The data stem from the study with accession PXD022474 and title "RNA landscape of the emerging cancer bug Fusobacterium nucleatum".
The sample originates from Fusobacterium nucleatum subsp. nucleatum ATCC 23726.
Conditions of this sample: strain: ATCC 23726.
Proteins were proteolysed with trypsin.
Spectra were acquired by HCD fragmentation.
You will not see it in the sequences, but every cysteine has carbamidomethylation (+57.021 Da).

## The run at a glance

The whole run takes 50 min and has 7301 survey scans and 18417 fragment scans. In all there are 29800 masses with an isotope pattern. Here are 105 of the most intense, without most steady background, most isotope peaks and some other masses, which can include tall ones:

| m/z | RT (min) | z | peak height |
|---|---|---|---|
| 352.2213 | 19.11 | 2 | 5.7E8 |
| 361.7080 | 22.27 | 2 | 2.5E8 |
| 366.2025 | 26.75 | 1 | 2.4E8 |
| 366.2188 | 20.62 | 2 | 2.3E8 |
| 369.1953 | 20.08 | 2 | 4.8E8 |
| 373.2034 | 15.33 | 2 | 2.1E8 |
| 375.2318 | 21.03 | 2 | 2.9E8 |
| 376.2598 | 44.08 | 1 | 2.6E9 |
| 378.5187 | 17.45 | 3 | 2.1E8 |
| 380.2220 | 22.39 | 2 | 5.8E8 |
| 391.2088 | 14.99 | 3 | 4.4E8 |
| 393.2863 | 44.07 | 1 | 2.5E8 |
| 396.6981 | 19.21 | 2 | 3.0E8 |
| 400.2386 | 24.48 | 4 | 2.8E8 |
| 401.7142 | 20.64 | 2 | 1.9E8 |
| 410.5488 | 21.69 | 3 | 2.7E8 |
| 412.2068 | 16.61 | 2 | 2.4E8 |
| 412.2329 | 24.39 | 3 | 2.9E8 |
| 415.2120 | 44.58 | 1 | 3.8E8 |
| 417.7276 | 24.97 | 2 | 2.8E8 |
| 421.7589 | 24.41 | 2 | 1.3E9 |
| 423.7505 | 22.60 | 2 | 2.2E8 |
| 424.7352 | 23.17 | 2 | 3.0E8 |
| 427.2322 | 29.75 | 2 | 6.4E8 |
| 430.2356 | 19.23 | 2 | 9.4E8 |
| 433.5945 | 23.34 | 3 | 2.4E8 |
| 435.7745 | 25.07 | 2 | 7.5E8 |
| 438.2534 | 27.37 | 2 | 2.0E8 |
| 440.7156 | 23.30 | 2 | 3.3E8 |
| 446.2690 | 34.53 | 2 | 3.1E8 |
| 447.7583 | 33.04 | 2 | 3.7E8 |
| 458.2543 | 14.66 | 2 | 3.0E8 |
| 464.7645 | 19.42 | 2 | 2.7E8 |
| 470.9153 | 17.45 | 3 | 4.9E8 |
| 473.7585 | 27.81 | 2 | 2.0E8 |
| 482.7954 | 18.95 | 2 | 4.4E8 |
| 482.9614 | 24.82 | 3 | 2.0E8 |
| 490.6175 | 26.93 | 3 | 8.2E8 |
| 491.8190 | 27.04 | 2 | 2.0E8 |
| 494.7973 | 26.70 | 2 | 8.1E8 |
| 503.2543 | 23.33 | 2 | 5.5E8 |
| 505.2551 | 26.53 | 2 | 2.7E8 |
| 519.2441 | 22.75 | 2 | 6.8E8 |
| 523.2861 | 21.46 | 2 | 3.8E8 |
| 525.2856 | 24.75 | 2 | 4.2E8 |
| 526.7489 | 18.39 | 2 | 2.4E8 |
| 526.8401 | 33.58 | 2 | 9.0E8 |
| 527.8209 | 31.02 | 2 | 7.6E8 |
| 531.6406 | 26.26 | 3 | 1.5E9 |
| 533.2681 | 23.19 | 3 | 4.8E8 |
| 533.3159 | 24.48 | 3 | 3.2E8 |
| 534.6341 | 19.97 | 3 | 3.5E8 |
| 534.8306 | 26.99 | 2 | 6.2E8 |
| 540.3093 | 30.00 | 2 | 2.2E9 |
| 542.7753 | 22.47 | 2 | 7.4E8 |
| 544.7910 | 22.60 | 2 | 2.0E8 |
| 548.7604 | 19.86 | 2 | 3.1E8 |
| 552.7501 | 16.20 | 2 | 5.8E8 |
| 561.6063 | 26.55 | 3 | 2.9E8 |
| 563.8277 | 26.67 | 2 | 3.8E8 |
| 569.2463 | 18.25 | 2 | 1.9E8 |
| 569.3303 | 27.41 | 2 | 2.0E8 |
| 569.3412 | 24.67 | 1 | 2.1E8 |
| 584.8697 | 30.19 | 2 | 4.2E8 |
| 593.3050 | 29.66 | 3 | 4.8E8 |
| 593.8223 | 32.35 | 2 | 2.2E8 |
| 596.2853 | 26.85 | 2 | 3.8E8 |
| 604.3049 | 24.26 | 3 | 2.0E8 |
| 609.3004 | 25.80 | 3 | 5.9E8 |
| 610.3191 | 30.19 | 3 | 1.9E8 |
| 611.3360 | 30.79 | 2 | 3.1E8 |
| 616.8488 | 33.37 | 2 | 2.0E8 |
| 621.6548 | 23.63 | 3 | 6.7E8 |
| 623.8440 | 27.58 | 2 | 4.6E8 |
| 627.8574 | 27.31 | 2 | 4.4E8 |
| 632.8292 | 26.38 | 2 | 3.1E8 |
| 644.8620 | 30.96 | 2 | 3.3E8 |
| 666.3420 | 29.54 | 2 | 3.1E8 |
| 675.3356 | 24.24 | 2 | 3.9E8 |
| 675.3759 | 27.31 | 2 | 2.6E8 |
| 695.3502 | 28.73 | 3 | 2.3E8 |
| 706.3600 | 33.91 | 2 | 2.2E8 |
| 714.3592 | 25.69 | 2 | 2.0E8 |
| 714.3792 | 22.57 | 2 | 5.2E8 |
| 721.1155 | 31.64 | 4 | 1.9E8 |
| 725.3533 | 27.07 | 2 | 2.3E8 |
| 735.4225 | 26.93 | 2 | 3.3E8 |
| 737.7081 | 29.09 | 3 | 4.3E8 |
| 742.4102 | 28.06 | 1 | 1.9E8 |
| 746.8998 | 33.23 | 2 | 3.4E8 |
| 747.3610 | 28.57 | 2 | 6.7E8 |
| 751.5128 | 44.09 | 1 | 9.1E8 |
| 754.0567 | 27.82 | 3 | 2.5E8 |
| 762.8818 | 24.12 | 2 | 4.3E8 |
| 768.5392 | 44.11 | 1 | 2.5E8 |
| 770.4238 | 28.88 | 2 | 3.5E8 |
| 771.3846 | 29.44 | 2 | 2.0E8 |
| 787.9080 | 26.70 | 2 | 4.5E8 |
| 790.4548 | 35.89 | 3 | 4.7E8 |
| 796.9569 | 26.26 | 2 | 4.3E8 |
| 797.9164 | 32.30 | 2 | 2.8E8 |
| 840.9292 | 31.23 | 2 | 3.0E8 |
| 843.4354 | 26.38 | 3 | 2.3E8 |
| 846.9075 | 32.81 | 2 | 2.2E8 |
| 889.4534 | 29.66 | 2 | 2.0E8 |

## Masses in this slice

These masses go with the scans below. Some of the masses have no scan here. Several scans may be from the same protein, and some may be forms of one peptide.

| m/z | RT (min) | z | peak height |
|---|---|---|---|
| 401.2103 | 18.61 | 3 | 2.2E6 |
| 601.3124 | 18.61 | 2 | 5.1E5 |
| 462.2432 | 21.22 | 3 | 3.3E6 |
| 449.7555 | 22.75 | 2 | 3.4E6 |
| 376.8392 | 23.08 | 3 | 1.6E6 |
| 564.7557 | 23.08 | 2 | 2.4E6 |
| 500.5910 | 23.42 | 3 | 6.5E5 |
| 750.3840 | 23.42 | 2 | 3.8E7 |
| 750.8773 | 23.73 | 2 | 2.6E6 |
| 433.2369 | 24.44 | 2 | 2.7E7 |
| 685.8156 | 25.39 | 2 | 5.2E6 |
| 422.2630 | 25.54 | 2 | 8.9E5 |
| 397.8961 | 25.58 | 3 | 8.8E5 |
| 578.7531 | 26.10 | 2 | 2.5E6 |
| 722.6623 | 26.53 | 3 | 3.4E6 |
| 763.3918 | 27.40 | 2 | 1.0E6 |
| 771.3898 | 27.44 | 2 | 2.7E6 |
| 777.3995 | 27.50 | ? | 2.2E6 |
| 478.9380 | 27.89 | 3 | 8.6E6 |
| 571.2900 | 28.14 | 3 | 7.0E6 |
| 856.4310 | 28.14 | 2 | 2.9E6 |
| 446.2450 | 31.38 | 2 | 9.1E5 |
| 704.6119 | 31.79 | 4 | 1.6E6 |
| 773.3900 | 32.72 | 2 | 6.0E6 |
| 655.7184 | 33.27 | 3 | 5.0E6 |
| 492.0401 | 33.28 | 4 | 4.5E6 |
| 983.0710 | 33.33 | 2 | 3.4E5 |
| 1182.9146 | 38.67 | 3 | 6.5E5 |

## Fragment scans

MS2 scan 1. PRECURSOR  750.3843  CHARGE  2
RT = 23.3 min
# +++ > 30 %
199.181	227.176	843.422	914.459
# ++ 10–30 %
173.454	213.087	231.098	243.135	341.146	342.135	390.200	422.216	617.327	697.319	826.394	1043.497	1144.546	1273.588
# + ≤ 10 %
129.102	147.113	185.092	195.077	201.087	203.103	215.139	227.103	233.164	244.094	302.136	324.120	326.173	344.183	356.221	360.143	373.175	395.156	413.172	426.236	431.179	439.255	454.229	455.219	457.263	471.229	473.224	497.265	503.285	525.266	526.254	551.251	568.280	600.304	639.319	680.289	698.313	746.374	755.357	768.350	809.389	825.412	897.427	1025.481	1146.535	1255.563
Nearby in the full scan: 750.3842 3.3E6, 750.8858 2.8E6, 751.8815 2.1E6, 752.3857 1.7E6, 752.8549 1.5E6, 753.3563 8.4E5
Fragment assignments: y1 +K at 147.113; y3 +NE at 390.200; y4 +I at 503.285; y5 +N at 617.327; y6 +E at 746.374; y7 +P at 843.422; y7++ at 422.216; y8 +A at 914.459; y9 +E at 1043.497; y10 +T at 1144.546; y11 +E at 1273.588; b2 +LI at 227.176; b3 +E at 356.221; b4 +T at 457.263; y1-H2O at 129.102; y3-NH3 at 373.175; y5-NH3 at 600.304; y7-H2O at 825.412; y7-NH3 at 826.394; y8-NH3 at 897.427; y9-H2O at 1025.481; y11-H2O at 1255.563; b4-H2O at 439.255; a2 at 199.181; internal EA at 201.087; internal ET-CO at 203.103; internal ET-H2O at 213.087; internal IE-CO at 215.139; internal PE at 227.103; internal ET at 231.098; internal IE at 243.135; internal EN at 244.094; internal TEA at 302.136; internal IET-H2O at 326.173; internal PEN at 341.146; internal IET at 344.183; internal ETE at 360.143; internal ETEA at 431.179; internal PENI at 454.229; internal IETE at 473.224; internal PENINE at 697.319
Potential peptides:
1. LIETEAPENINEK: 99%
Protein: Tetratricopeptide repeat protein (HMPREF0397_0107, D5RA72)

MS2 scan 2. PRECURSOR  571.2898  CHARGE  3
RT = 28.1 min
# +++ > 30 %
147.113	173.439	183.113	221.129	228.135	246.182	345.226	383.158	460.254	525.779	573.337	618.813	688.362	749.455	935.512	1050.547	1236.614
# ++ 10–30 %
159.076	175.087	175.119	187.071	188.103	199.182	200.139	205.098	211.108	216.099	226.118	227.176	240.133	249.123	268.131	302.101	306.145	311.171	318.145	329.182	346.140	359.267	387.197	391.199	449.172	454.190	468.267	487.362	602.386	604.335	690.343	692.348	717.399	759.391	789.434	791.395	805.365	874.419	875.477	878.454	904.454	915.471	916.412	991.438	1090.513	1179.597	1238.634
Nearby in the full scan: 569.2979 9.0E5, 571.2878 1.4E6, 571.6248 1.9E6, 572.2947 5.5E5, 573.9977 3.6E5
Fragment assignments: y1 +K at 147.113; y2 +V at 246.182; y3 +I at 359.267; y4 +K at 487.362; y5 +D at 602.386; y6 +F at 749.455; y8 +GE at 935.512; y8++ at 468.267; y9 +N(+0.98) at 1050.547; y9++ at 525.779; y10 +E at 1179.597; y11 +G at 1236.614; y11++ at 618.813; y12++ +F at 692.348; b2 +IN at 228.135; b3 +T at 329.182; b2-NH3 at 211.108; b3-H2O at 311.171; a2 at 200.139; internal GEN(+0.98) at 302.101; internal TFG at 306.145; internal FDK at 391.199
Potential peptides:
1. INTFGEN(+0.98)GEFDKIVK: 99%
Protein: Tetratricopeptide repeat protein (HMPREF0397_0107, D5RA72)

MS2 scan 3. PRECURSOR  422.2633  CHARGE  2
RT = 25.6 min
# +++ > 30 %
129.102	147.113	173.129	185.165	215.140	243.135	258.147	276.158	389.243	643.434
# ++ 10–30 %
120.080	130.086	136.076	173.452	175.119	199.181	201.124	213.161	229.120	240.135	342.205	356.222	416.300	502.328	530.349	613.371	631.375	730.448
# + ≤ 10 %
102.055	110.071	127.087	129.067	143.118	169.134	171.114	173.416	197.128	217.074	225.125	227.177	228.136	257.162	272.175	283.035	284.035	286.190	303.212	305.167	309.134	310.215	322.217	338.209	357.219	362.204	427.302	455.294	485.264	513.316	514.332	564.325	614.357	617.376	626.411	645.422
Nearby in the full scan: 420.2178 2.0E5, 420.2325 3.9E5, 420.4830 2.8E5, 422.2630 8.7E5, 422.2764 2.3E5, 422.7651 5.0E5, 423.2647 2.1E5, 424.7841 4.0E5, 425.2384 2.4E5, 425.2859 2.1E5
Fragment assignments: y1 +K at 147.113; y2 +E at 276.158; y3 +I at 389.243; y4 +I at 502.328; y5 +E at 631.375; y6 +V at 730.448; b2 +LV at 213.161; b3 +E at 342.205; b4 +I at 455.294; y1-H2O at 129.102; y1-NH3 at 130.086; y2-H2O at 258.147; y5-H2O at 613.371; a2 at 185.165; internal EII-H2O at 338.209; internal EII at 356.222; internal EIIE at 485.264; imm E at 102.055
Potential peptides:
1. LVEIIEK: 99%
Protein: Small ribosomal subunit protein uS17 (rpsQ, Q8RIG4)

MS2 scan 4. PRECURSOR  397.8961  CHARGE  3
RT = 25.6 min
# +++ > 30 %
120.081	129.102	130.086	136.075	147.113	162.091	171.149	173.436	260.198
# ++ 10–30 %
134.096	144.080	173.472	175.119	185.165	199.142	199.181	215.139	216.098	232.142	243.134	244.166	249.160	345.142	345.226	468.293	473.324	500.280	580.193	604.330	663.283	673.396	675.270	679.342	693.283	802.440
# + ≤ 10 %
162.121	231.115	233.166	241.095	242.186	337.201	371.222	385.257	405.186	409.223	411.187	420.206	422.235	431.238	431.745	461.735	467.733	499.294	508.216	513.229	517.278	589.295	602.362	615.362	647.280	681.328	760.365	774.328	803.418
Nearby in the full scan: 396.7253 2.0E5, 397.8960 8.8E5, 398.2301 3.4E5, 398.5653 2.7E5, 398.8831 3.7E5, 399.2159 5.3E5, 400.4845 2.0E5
Fragment assignments: y1 +R at 175.119; y2 +G at 232.142; y3 +L at 345.226; y4 +K at 473.324; y5 +E at 602.362; y6 +A at 673.396; y6++ at 337.201; y7 +E at 802.440; b9-H2O++ at 500.280; a2 at 249.160; imm Y at 136.075
Potential peptides:
1. YLLEAEKLGR: 95%
Protein: Tetratricopeptide repeat protein (HMPREF0397_0107, D5RA72)

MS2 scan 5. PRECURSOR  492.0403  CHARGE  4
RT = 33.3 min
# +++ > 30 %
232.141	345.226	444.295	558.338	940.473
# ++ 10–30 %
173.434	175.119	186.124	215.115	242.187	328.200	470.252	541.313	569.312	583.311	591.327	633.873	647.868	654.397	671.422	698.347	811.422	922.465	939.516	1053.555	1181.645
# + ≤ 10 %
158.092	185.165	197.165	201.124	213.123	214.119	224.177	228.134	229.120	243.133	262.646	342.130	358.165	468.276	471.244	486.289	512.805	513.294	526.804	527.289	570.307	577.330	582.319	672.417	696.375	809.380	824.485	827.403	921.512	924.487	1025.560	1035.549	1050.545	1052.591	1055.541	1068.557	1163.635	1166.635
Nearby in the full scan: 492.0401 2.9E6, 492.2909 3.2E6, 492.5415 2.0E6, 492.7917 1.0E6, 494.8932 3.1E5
Fragment assignments: y1 +R at 175.119; y2 +G at 232.141; y3 +L at 345.226; y4 +V at 444.295; y5 +N at 558.338; y6 +I at 671.422; b2 +KL at 242.187; b5 +PED at 583.311; b7 +KL at 824.485; b8 +D at 939.516; b9++ +I at 526.804; b10 +E at 1181.645; b10++ at 591.327; b11++ +I at 647.868; y1-NH3 at 158.092; y2-NH3 at 215.115; y3-NH3 at 328.200; y5-NH3 at 541.313; y6-NH3 at 654.397; b2-H2O at 224.177; b8-H2O at 921.512; b10-H2O at 1163.635; b10-H2O++ at 582.319; internal NV-CO at 186.124; internal LD-CO at 201.124; internal NV at 214.119; internal IN at 228.134; internal LD at 229.120; internal IE at 243.133; internal PED at 342.130; internal LDIE at 471.244
Potential peptides:
1. KLPEDKLDIEIINVLGR: 85%
2. KLPEDKLDIELINVLGR: 15%
Protein: Tetratricopeptide repeat protein (HMPREF0397_0107, D5RA72)

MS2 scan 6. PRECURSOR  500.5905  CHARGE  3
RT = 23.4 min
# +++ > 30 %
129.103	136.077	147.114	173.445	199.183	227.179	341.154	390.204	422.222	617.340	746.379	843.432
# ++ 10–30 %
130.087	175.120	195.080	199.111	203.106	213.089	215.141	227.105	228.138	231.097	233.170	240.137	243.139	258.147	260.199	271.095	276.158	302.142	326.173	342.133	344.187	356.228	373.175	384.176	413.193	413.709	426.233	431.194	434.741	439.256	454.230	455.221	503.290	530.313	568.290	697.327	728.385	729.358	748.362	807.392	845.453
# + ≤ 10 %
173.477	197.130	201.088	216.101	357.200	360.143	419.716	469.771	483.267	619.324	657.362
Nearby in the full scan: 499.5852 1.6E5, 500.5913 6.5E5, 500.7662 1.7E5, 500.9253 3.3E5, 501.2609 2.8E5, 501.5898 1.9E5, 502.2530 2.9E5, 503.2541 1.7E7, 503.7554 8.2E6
The same neutral mass as scan 1, in a different charge state and at about the same time. Shared peaks include scan 1's b2, y1, y3, y4, y5, y6, y7 and y7++.
Fragment assignments: y1 +K at 147.114; y2 +E at 276.158; y3 +N at 390.204; y4 +I at 503.290; y5 +N at 617.340; y6 +E at 746.379; y7 +P at 843.432; y7++ at 422.222; b2 +LI at 227.179; y1-H2O at 129.103; y1-NH3 at 130.087; y2-H2O at 258.147; y3-NH3 at 373.175; y6-NH3 at 729.358; y7-NH3++ at 413.709; b4-H2O at 439.256; a2 at 199.183; internal IET-H2O at 326.173; internal ETE-H2O at 342.133; internal IET at 344.187; internal ETE at 360.143; internal PENINE at 697.327
Potential peptides:
1. LIETEAPENINEK: 99%
Protein: Tetratricopeptide repeat protein (HMPREF0397_0107, D5RA72)

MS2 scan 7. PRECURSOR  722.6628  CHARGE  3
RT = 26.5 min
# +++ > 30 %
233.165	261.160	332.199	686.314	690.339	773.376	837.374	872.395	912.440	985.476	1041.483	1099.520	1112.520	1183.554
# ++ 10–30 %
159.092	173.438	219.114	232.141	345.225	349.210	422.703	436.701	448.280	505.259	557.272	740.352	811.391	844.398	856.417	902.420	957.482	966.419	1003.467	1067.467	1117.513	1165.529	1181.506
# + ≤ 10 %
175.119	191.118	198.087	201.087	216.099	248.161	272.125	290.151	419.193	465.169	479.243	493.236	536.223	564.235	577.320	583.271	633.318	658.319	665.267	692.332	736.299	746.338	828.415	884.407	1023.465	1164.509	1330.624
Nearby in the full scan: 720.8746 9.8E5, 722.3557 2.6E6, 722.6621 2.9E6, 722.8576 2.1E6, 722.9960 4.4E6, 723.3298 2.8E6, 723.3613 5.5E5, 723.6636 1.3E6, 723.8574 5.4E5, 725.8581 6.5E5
Fragment assignments: y1 +R at 175.119; y2 +G at 232.141; y3 +L at 345.225; y4 +C at 505.259; y5 +Q at 633.318; y6 +G at 690.339; y7 +M(+15.99) at 837.374; y7++ at 419.193; y8 +E at 966.419; y9 +T at 1067.467; y10 +N at 1181.506; b5 at 557.272; b6 +E at 686.314; b7 +W at 872.395; b7++ at 436.701; b8 +L at 985.476; b9 +N at 1099.520; y7-CH4SO at 773.376; y8-CH4SO at 902.420; y9-CH4SO at 1003.467; y10-CH4SO at 1117.513; b10-NH3 at 1183.554; a6 at 658.319; a7 at 844.398; a8 at 957.482; internal NT-H2O at 198.087; internal NT at 216.099; imm W at 159.092
Potential peptides:
1. LGRDDEWLNTEM(+15.99)GQCLGR: 99%
Protein: Tetratricopeptide repeat protein (HMPREF0397_0107, D5RA72)

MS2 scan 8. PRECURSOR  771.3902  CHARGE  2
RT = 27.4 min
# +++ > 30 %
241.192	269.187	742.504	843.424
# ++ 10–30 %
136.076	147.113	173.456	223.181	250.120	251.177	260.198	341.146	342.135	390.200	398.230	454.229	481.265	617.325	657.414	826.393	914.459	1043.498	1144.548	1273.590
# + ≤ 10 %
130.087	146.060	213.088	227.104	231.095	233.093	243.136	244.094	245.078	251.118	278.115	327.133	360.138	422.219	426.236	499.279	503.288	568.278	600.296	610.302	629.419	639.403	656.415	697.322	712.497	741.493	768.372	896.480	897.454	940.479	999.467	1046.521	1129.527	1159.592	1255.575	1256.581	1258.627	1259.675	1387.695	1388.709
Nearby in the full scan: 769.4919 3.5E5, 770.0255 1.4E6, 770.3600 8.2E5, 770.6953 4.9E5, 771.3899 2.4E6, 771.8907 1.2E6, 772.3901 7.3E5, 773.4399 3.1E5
Compared with scan 1, the neutral mass is about 42.01 Da heavier. Recurring here: that scan's y4, y5, y7, y7++, y8, y9, y10 and y11. Moved by the same mass: that scan's b2 to 269.187, b3 to 398.230, b4 to 499.279.
Fragment assignments: y1 +K at 147.113; y3 +NE at 390.200; y4 +I at 503.288; y5 +N at 617.325; y7 +PE at 843.424; y7++ at 422.219; y8 +A at 914.459; y9 +E at 1043.498; y10 +T at 1144.548; y11 +E at 1273.590; b2 +(+42.01)-LI at 269.187; b3 +E at 398.230; b4 +T at 499.279; y1-NH3 at 130.087; y5-NH3 at 600.296; y7-NH3 at 826.393; y11-H2O at 1255.575; y11-NH3 at 1256.581; b2-H2O at 251.177; b4-H2O at 481.265; b5-H2O at 610.302; a2 at 241.192; internal PE at 227.104; internal IE at 243.136; internal EN at 244.094; internal PEN at 341.146; internal ETE at 360.138; internal PENI at 454.229; internal PENIN at 568.278; internal PENINE at 697.322
Potential peptides:
1. (+42.01)-LIETEAPENINEK: 80%
Protein: Tetratricopeptide repeat protein (HMPREF0397_0107, D5RA72), if the peptide is right

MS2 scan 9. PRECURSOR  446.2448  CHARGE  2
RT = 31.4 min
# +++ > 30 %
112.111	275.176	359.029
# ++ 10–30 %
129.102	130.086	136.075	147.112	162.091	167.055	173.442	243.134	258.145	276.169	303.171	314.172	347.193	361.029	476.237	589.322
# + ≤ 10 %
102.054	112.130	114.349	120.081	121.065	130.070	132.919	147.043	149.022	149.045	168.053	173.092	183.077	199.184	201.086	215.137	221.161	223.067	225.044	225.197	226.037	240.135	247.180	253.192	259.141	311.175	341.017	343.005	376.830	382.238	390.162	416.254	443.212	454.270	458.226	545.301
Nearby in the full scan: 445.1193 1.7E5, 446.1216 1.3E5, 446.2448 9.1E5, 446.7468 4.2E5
Fragment assignments: y1 +K at 147.112; y3 +AE at 347.193; y4 +E at 476.237; y5 +L at 589.322; b2 +(+26.02)-YL at 303.171; b3 +L at 416.254; b4 +E at 545.301; y1-H2O at 129.102; y1-NH3 at 130.086; y2-H2O at 258.145; y4-H2O at 458.226; a1 at 162.091; a2 at 275.176; internal EA-CO at 173.092; internal EA-H2O at 183.077; internal EA at 201.086; internal LE at 243.134; internal LEA at 314.172; internal LEAE at 443.212; imm E at 102.054; imm Y at 136.075
Potential peptides:
1. (+26.02)-YLLEAEK: 85%
Protein: Tetratricopeptide repeat protein (HMPREF0397_0107, D5RA72)

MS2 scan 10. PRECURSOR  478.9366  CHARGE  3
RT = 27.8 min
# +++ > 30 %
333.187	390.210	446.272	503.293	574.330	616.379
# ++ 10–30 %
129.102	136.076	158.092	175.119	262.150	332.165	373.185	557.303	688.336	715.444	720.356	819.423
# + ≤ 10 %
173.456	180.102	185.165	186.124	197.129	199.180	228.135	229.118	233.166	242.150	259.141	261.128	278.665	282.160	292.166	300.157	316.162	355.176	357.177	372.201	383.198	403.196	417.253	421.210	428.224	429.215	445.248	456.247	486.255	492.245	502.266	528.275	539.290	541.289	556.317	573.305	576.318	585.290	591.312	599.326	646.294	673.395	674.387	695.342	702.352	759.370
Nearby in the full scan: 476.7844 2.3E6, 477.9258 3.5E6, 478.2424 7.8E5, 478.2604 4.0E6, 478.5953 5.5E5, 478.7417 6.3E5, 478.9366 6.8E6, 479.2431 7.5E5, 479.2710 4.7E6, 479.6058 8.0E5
Fragment assignments: y1 +R at 175.119; y2 +S at 262.150; y3 +Q at 390.210; y4 +L at 503.293; y5 +L at 616.379; y6 +V at 715.444; b2 +YK at 292.166; b3 +E at 421.210; b4 +A at 492.245; b5 +V at 591.312; b6 +E at 720.356; b7 +V at 819.423; y1-NH3 at 158.092; y3-H2O at 372.201; y3-NH3 at 373.185; b3-H2O at 403.196; b5-H2O at 573.305; b6-H2O at 702.352; internal VE at 229.118; internal LQ at 242.150; internal EAV at 300.157; imm Y at 136.076
Potential peptides:
1. YKEAVEVLLQSR: 99%
Protein: Tetratricopeptide repeat protein (HMPREF0397_0107, D5RA72)

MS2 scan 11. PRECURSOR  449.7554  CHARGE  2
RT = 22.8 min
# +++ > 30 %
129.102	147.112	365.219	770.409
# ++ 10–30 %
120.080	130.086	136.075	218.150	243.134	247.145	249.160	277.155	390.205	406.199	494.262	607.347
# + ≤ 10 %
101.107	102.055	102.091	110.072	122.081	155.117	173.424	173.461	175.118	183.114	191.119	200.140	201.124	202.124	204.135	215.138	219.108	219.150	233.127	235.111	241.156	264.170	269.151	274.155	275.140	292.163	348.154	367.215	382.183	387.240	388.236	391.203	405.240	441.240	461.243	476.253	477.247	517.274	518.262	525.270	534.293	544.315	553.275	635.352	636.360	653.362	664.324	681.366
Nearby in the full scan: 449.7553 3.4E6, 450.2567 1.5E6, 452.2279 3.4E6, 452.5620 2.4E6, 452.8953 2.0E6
Fragment assignments: y1 +K at 147.112; y2 +A at 218.150; y3 +F at 365.219; y4 +E at 494.262; y5 +L at 607.347; y6 +Y at 770.409; b2 +KY at 292.163; b4 +LE at 534.293; b5 +F at 681.366; y1-H2O at 129.102; y1-NH3 at 130.086; y2-H2O at 200.140; y2-NH3 at 201.124; y4-H2O at 476.253; b2-H2O at 274.155; b2-NH3 at 275.140; b3-H2O at 387.240; b4-NH3 at 517.274; a1 at 101.107; a2 at 264.170; a5 at 653.362; parent-NH3++ at 441.240; internal LE-CO at 215.138; internal LE at 243.134; internal YL-CO at 249.160; internal YL at 277.155; internal EFA at 348.154; internal LEF at 390.205; internal YLE at 406.199; internal LEFA at 461.243; imm E at 102.055; imm F at 120.080; imm Y at 136.075; y2 M+1 at 219.150
Potential peptides:
1. KYLEFAK: 99%
Protein: Tetratricopeptide repeat protein (HMPREF0397_0107, D5RA72)

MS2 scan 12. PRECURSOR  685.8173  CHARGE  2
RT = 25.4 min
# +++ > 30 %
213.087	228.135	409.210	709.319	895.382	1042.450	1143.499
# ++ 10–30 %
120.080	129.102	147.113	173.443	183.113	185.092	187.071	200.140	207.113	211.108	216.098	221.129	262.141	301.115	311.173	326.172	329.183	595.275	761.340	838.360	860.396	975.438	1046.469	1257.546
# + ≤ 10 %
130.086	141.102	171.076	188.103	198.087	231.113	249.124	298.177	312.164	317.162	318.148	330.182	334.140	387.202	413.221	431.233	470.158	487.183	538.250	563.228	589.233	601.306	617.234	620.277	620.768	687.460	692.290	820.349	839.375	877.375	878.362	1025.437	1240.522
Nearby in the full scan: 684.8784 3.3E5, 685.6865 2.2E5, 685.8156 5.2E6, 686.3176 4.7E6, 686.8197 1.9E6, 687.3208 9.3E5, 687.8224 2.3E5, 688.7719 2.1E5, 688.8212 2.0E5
Against scan 2, this peptide measures about 341.23 Da lighter. Shared peaks include that scan's b2, b3 and y1. Shifted by that mass: that scan's y9 to 709.319 (y6 here), y10 to 838.360 (y7 here), y11 to 895.382 (y8 here).
Fragment assignments: y1 +K at 147.113; y2 +D at 262.141; y3 +F at 409.210; y4 +E at 538.250; y5 +G at 595.275; y6 +N at 709.319; y7 +E at 838.360; y8 +G at 895.382; y9 +F at 1042.450; y10 +T at 1143.499; y11 +N at 1257.546; b2 +IN at 228.135; b3 +T at 329.183; y1-H2O at 129.102; y1-NH3 at 130.086; y6-NH3 at 692.290; y7-H2O at 820.349; y8-H2O at 877.375; y8-NH3 at 878.362; y11-NH3 at 1240.522; b2-NH3 at 211.108; b3-H2O at 311.173; a2 at 200.140; internal GE at 187.071; internal NT-CO at 188.103; internal NT-H2O at 198.087; internal NT at 216.098; internal TF-CO at 221.129; internal TF-H2O at 231.113; internal TF at 249.124; internal GEN at 301.115; internal FGE at 334.140; imm F at 120.080
Potential peptides:
1. INTFGENGEFDK: 99%
Protein: Tetratricopeptide repeat protein (HMPREF0397_0107, D5RA72)

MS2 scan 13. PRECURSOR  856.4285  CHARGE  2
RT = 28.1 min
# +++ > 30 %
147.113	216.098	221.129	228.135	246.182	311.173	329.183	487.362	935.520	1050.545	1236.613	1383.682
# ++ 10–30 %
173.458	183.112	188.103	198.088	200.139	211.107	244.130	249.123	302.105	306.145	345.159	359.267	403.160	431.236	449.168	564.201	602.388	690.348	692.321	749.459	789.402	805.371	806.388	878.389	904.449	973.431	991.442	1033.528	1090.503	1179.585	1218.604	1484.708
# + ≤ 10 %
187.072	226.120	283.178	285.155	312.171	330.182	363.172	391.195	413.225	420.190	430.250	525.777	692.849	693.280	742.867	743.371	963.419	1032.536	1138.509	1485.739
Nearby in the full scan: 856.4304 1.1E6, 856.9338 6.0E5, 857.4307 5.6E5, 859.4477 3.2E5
The same neutral mass as scan 2, in a different charge state and at about the same time. The peaks in common include scan 2's y4, y5, y6, y8, y9, y9++, y10 and y11.
Fragment assignments: y1 +K at 147.113; y2 +V at 246.182; y3 +I at 359.267; y4 +K at 487.362; y5 +D at 602.388; y6 +F at 749.459; y8 +GE at 935.520; y9 +N(+0.98) at 1050.545; y9++ at 525.777; y10 +E at 1179.585; y11 +G at 1236.613; y12 +F at 1383.682; y13++ +T at 742.867; b2 +IN at 228.135; b3 +T at 329.183; y7-NH3++ at 431.236; y9-H2O at 1032.536; y9-NH3 at 1033.528; y11-H2O at 1218.604; b2-NH3 at 211.107; b3-H2O at 311.173; a2 at 200.139; internal GE at 187.072; internal NT-CO at 188.103; internal NT-H2O at 198.088; internal NT at 216.098; internal TF-CO at 221.129; internal DK at 244.130; internal TF at 249.123; internal TFG at 306.145; internal FDK at 391.195; internal NTFG at 420.190; internal FGEN(+0.98) at 449.168; y13++ M+1 at 743.371
Potential peptides:
1. INTFGEN(+0.98)GEFDKIVK: 99%
Protein: Tetratricopeptide repeat protein (HMPREF0397_0107, D5RA72)

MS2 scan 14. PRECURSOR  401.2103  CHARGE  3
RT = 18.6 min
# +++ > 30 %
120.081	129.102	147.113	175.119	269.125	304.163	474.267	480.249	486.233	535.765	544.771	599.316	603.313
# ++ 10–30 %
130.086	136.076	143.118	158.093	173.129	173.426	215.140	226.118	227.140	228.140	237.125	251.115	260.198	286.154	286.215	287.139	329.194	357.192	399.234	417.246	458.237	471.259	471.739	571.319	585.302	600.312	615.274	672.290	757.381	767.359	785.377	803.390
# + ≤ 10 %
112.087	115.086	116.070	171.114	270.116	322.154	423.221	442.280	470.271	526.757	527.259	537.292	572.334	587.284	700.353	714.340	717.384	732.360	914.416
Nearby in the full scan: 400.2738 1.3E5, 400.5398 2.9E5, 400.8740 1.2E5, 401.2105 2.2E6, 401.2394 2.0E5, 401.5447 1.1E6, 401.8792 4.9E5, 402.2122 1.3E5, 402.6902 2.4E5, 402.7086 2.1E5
Fragment assignments: y1 +R at 175.119; y2 +E at 304.163; y3 +L at 417.246; y4 +G at 474.267; y5 +E at 603.313; y6 +E at 732.360; y7 +A at 803.390; y8++ +R at 480.249; y9++ +E at 544.771; b3 +LER at 399.234; b4 +A at 470.271; b5 +E at 599.316; b7 +EG at 785.377; y1-NH3 at 158.093; y2-H2O at 286.154; y2-NH3 at 287.139; y5-H2O at 585.302; y6-H2O at 714.340; y8-NH3++ at 471.739; y9-H2O++ at 535.765; a2 at 215.140; a4 at 442.280; a5 at 571.319; a7 at 757.381; internal GL-CO at 143.118; internal GL at 171.114; internal ERAE at 486.233; imm R-NH3 at 112.087
Potential peptides:
1. LERAEEGLER: 99%
Protein: Tetratricopeptide repeat protein (HMPREF0397_0107, D5RA72)

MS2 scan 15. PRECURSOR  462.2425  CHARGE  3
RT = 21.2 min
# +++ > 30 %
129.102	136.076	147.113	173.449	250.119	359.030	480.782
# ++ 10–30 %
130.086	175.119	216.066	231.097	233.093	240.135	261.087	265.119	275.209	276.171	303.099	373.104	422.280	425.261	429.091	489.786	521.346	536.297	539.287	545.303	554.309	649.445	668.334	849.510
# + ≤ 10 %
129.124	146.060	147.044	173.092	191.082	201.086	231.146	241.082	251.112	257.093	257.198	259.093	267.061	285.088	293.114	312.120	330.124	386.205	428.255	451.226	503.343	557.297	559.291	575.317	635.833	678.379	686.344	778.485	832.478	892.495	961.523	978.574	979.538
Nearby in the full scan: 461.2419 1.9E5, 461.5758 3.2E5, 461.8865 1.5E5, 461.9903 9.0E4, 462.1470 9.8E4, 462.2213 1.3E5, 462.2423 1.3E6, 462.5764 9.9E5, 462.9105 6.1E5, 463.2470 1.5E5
Fragment assignments: y1 +K at 147.113; y2 +K at 275.209; y3 +F at 422.280; y4 +V at 521.346; y5 +K at 649.445; y6 +E at 778.485; y7 +A at 849.510; y7++ at 425.261; y8 +E at 978.574; y8++ at 489.786; y9++ +E at 554.309; y10++ +Y at 635.833; y1-H2O at 129.102; y1-NH3 at 130.086; y2-H2O at 257.198; y7-NH3 at 832.478; y8-NH3 at 961.523; y8-H2O++ at 480.782; y9-H2O++ at 545.303; b2-NH3 at 261.087; a2 at 250.119; internal EA-CO at 173.092; internal EA at 201.086; internal EE-CO at 231.097; internal EE-H2O at 241.082; internal EE at 259.093; internal YE-CO at 265.119; internal FK at 276.171; internal YE at 293.114; internal AEKV at 428.255; imm Y at 136.076
Potential peptides:
1. NYEEAEKVFKK: 99%
Protein: Tetratricopeptide repeat protein (HMPREF0397_0107, D5RA72)

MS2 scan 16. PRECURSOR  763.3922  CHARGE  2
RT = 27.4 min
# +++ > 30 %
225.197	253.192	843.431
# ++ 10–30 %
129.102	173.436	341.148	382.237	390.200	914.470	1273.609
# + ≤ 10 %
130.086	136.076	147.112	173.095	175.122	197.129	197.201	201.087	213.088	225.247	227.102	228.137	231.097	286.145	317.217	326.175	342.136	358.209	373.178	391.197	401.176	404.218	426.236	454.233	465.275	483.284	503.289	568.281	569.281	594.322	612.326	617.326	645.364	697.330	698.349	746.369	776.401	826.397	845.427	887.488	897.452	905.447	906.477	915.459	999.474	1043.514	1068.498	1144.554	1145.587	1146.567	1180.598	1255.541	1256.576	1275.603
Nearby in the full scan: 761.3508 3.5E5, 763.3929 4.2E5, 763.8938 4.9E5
Against scan 1, the neutral mass is about 26.02 Da heavier. Recurring here: that scan's y4, y5, y6, y7, y8, y9, y10 and y11. Shifted by that mass: that scan's b2 to 253.192, b3 to 382.237, b4 to 483.284.
Fragment assignments: y1 +K at 147.112; y3 +NE at 390.200; y4 +I at 503.289; y5 +N at 617.326; y6 +E at 746.369; y7 +P at 843.431; y8 +A at 914.470; y9 +E at 1043.514; y10 +T at 1144.554; y11 +E at 1273.609; b2 +(+26.02)-LI at 253.192; b3 +E at 382.237; b4 +T at 483.284; b5 +E at 612.326; y1-H2O at 129.102; y1-NH3 at 130.086; y3-NH3 at 373.178; y7-NH3 at 826.397; y8-NH3 at 897.452; y11-NH3 at 1256.576; b4-H2O at 465.275; b5-H2O at 594.322; a2 at 225.197; internal EA-CO at 173.095; internal EA at 201.087; internal ET-H2O at 213.088; internal PE at 227.102; internal NI at 228.137; internal ET at 231.097; internal PEN at 341.148; internal PENI at 454.233
Potential peptides:
1. (+26.02)-LIETEAPENINEK: 85%
Protein: Tetratricopeptide repeat protein (HMPREF0397_0107, D5RA72)

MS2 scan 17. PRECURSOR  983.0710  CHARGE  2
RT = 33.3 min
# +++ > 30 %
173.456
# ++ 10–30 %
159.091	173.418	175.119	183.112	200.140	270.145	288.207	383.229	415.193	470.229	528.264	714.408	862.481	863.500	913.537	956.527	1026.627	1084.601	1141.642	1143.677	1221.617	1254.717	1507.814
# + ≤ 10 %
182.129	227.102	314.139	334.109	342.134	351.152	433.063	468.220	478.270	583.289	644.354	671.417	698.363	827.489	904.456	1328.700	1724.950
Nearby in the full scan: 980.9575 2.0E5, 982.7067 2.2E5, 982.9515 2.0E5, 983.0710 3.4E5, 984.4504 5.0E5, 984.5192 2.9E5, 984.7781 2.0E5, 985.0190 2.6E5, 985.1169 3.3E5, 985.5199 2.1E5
Fragment assignments: y1 +R at 175.119; y6 at 671.417; y8 +EI at 913.537; y9 +I at 1026.627; y10 +D at 1141.642; y11 +L at 1254.717; y15++ at 862.481
Potential peptides:
1. KLPEDKLDIEIINVLGR: 75%
2. KLPEDKLDIELINVLGR: 15%
Protein: Tetratricopeptide repeat protein (HMPREF0397_0107, D5RA72)

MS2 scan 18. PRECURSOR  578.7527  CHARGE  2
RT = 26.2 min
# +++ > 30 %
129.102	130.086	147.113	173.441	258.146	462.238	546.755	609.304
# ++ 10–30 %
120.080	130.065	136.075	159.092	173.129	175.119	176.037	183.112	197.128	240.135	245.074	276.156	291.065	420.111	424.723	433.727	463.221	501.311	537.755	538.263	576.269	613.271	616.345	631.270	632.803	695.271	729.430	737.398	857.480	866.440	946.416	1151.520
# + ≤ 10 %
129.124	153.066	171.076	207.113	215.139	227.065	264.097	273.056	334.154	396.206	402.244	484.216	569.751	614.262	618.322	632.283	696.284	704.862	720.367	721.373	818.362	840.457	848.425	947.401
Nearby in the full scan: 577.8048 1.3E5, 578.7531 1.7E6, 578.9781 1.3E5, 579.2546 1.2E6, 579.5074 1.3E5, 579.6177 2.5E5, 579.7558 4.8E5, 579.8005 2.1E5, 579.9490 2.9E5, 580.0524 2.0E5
Fragment assignments: y1 +K at 147.113; y2 +E at 276.156; y3 +W at 462.238; y4 +F at 609.304; y5 +K at 737.398; b3 +(+42.01)-M(+15.99)DD at 420.111; b5 +KF at 695.271; y1-H2O at 129.102; y1-NH3 at 130.086; y2-H2O at 258.146; y5-NH3 at 720.367; b5-CH4SO at 631.270; parent-CH4SO++ at 546.755; parent-H2O++ at 569.751; imm F at 120.080; imm W at 159.092
Potential peptides:
1. (+42.01)-M(+15.99)DDKFWEK: 99%
Protein: a variant or close relative of Tetratricopeptide repeat protein (HMPREF0397_0107, D5RA72)

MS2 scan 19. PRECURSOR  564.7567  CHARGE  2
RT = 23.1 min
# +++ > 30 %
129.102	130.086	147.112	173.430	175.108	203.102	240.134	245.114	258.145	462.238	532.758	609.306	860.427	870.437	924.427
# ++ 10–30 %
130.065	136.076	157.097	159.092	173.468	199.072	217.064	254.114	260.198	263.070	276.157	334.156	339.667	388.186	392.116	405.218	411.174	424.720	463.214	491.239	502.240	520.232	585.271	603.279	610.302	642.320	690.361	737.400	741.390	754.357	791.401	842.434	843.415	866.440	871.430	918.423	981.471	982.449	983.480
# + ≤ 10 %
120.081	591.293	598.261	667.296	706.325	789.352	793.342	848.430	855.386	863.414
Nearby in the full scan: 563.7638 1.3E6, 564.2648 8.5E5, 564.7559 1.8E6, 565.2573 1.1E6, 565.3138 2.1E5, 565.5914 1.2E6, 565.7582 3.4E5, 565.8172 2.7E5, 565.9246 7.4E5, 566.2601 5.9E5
Fragment assignments: y1 +K at 147.112; y2 +E at 276.157; y3 +W at 462.238; y4 +F at 609.306; y5 +K at 737.400; y6 +E at 866.440; y7 +D at 981.471; y7++ at 491.239; b2 +M(+15.99)D at 263.070; b3 +E at 392.116; y1-H2O at 129.102; y1-NH3 at 130.086; y2-H2O at 258.145; y4-H2O at 591.293; y6-H2O at 848.430; y6-H2O++ at 424.720; b2-CH4SO at 199.072; b5-CH4SO at 603.279; parent-CH4SO++ at 532.758; internal EKF at 405.218; imm F at 120.081; imm W at 159.092
Potential peptides:
1. M(+15.99)DEKFWEK: 99%
Protein: Tetratricopeptide repeat protein (HMPREF0397_0107, D5RA72)

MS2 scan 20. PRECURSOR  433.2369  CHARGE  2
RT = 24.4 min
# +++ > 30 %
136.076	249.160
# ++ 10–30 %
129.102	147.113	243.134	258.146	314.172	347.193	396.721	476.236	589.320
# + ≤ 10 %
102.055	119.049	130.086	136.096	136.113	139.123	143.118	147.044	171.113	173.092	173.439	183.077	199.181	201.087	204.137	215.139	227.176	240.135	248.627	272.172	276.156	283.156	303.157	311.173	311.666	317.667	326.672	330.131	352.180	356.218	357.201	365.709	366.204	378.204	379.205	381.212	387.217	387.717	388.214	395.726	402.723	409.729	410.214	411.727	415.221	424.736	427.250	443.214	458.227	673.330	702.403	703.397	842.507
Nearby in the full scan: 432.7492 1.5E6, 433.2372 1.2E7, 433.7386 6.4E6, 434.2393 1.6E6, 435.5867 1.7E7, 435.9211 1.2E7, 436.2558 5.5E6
Compared with scan 9, the neutral mass is about 26.02 Da lighter. Recurring here: scan 9's y1, y3, y4 and y5.
Fragment assignments: y1 +K at 147.113; y2 +E at 276.156; y3 +A at 347.193; y4 +E at 476.236; y5 +L at 589.320; y6 +L at 702.403; y1-H2O at 129.102; y1-NH3 at 130.086; y2-H2O at 258.146; y4-H2O at 458.227; a2 at 249.160; internal EA-CO at 173.092; internal EA-H2O at 183.077; internal LL-CO at 199.181; internal EA at 201.087; internal LE-CO at 215.139; internal LL at 227.176; internal LE at 243.134; internal LEA at 314.172; internal EAE at 330.131; internal LLE at 356.218; internal LEAE at 443.214; imm E at 102.055; imm Y at 136.076
Potential peptides:
1. YLLEAEK: 98%
Protein: Tetratricopeptide repeat protein (HMPREF0397_0107, D5RA72)

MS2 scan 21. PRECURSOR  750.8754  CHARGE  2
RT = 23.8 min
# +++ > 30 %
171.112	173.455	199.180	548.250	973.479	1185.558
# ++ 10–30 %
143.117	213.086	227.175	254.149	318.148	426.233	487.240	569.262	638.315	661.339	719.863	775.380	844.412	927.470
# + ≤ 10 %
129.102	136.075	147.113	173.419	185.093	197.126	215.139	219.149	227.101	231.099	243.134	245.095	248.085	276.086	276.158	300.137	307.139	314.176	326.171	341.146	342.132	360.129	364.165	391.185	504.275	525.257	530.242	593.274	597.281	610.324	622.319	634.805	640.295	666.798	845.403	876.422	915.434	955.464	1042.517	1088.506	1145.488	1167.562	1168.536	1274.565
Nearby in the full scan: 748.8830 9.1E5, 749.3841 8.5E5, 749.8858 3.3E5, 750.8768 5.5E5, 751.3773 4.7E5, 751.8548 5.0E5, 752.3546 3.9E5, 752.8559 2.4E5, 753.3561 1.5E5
Relative to scan 1, the neutral mass is about 0.98 Da heavier. Recurring here: that scan's b2 and y1. Shifted by that mass: scan 1's y3 to 391.185, y4 to 504.275, y7 to 844.412, y8 to 915.434, y11 to 1274.565.
Fragment assignments: y1 +K at 147.113; y2 +E at 276.158; y3 +N(+0.98) at 391.185; y4 +I at 504.275; y7 +PEN at 844.412; y8 +A at 915.434; y11 +ETE at 1274.565; b2 +LI at 227.175; y1-H2O at 129.102; y4-NH3 at 487.240; a2 at 199.180
Potential peptides:
1. LIETEAPENIN(+0.98)EK: 80%
Protein: Tetratricopeptide repeat protein (HMPREF0397_0107, D5RA72), if the peptide is right

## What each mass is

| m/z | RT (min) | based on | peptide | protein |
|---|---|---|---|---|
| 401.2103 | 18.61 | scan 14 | LERAEEGLER | Tetratricopeptide repeat protein (D5RA72) |
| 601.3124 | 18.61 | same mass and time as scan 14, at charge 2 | LERAEEGLER | Tetratricopeptide repeat protein (D5RA72) |
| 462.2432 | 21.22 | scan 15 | NYEEAEKVFKK | Tetratricopeptide repeat protein (D5RA72) |
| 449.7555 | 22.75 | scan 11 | KYLEFAK | Tetratricopeptide repeat protein (D5RA72) |
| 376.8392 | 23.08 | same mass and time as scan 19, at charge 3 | M(+15.99)DEKFWEK | Tetratricopeptide repeat protein (D5RA72) |
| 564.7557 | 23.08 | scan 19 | M(+15.99)DEKFWEK | Tetratricopeptide repeat protein (D5RA72) |
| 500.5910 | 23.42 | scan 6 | LIETEAPENINEK | Tetratricopeptide repeat protein (D5RA72) |
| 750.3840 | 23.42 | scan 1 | LIETEAPENINEK | Tetratricopeptide repeat protein (D5RA72) |
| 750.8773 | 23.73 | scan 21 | LIETEAPENIN(+0.98)EK (uncertain) | Tetratricopeptide repeat protein (D5RA72), if the peptide is right |
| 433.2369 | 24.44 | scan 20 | YLLEAEK | Tetratricopeptide repeat protein (D5RA72) |
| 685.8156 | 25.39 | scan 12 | INTFGENGEFDK | Tetratricopeptide repeat protein (D5RA72) |
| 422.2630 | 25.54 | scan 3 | LVEIIEK | rpsQ |
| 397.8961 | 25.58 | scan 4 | YLLEAEKLGR | Tetratricopeptide repeat protein (D5RA72) |
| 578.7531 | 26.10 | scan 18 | (+42.01)-M(+15.99)DDKFWEK | a variant or close relative of Tetratricopeptide repeat protein (D5RA72) |
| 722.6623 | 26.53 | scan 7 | LGRDDEWLNTEM(+15.99)GQCLGR | Tetratricopeptide repeat protein (D5RA72) |
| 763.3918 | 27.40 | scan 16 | (+26.02)-LIETEAPENINEK | Tetratricopeptide repeat protein (D5RA72) |
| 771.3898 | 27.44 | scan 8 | (+42.01)-LIETEAPENINEK (uncertain) | Tetratricopeptide repeat protein (D5RA72), if the peptide is right |
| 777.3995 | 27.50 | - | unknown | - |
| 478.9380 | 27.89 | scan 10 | YKEAVEVLLQSR | Tetratricopeptide repeat protein (D5RA72) |
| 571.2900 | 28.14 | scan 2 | INTFGEN(+0.98)GEFDKIVK | Tetratricopeptide repeat protein (D5RA72) |
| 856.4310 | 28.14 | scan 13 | INTFGEN(+0.98)GEFDKIVK | Tetratricopeptide repeat protein (D5RA72) |
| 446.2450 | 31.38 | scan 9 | (+26.02)-YLLEAEK | Tetratricopeptide repeat protein (D5RA72) |
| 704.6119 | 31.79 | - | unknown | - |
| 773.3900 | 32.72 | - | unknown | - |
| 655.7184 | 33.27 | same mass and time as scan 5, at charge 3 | KLPEDKLDIEIINVLGR | Tetratricopeptide repeat protein (D5RA72) |
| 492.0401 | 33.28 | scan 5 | KLPEDKLDIEIINVLGR | Tetratricopeptide repeat protein (D5RA72) |
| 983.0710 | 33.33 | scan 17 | KLPEDKLDIEIINVLGR (I or L uncertain) | Tetratricopeptide repeat protein (D5RA72) |
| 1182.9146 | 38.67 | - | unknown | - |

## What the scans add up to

- Scans 1, 2, 4, 5, 6, 7, 9, 10, 11, 12, 13, 14, 15, 16, 17, 18, 19 and 20: 13 peptides of Tetratricopeptide repeat protein (HMPREF0397_0107, D5RA72) or of its close relatives. Scans 8 and 21 may belong here too.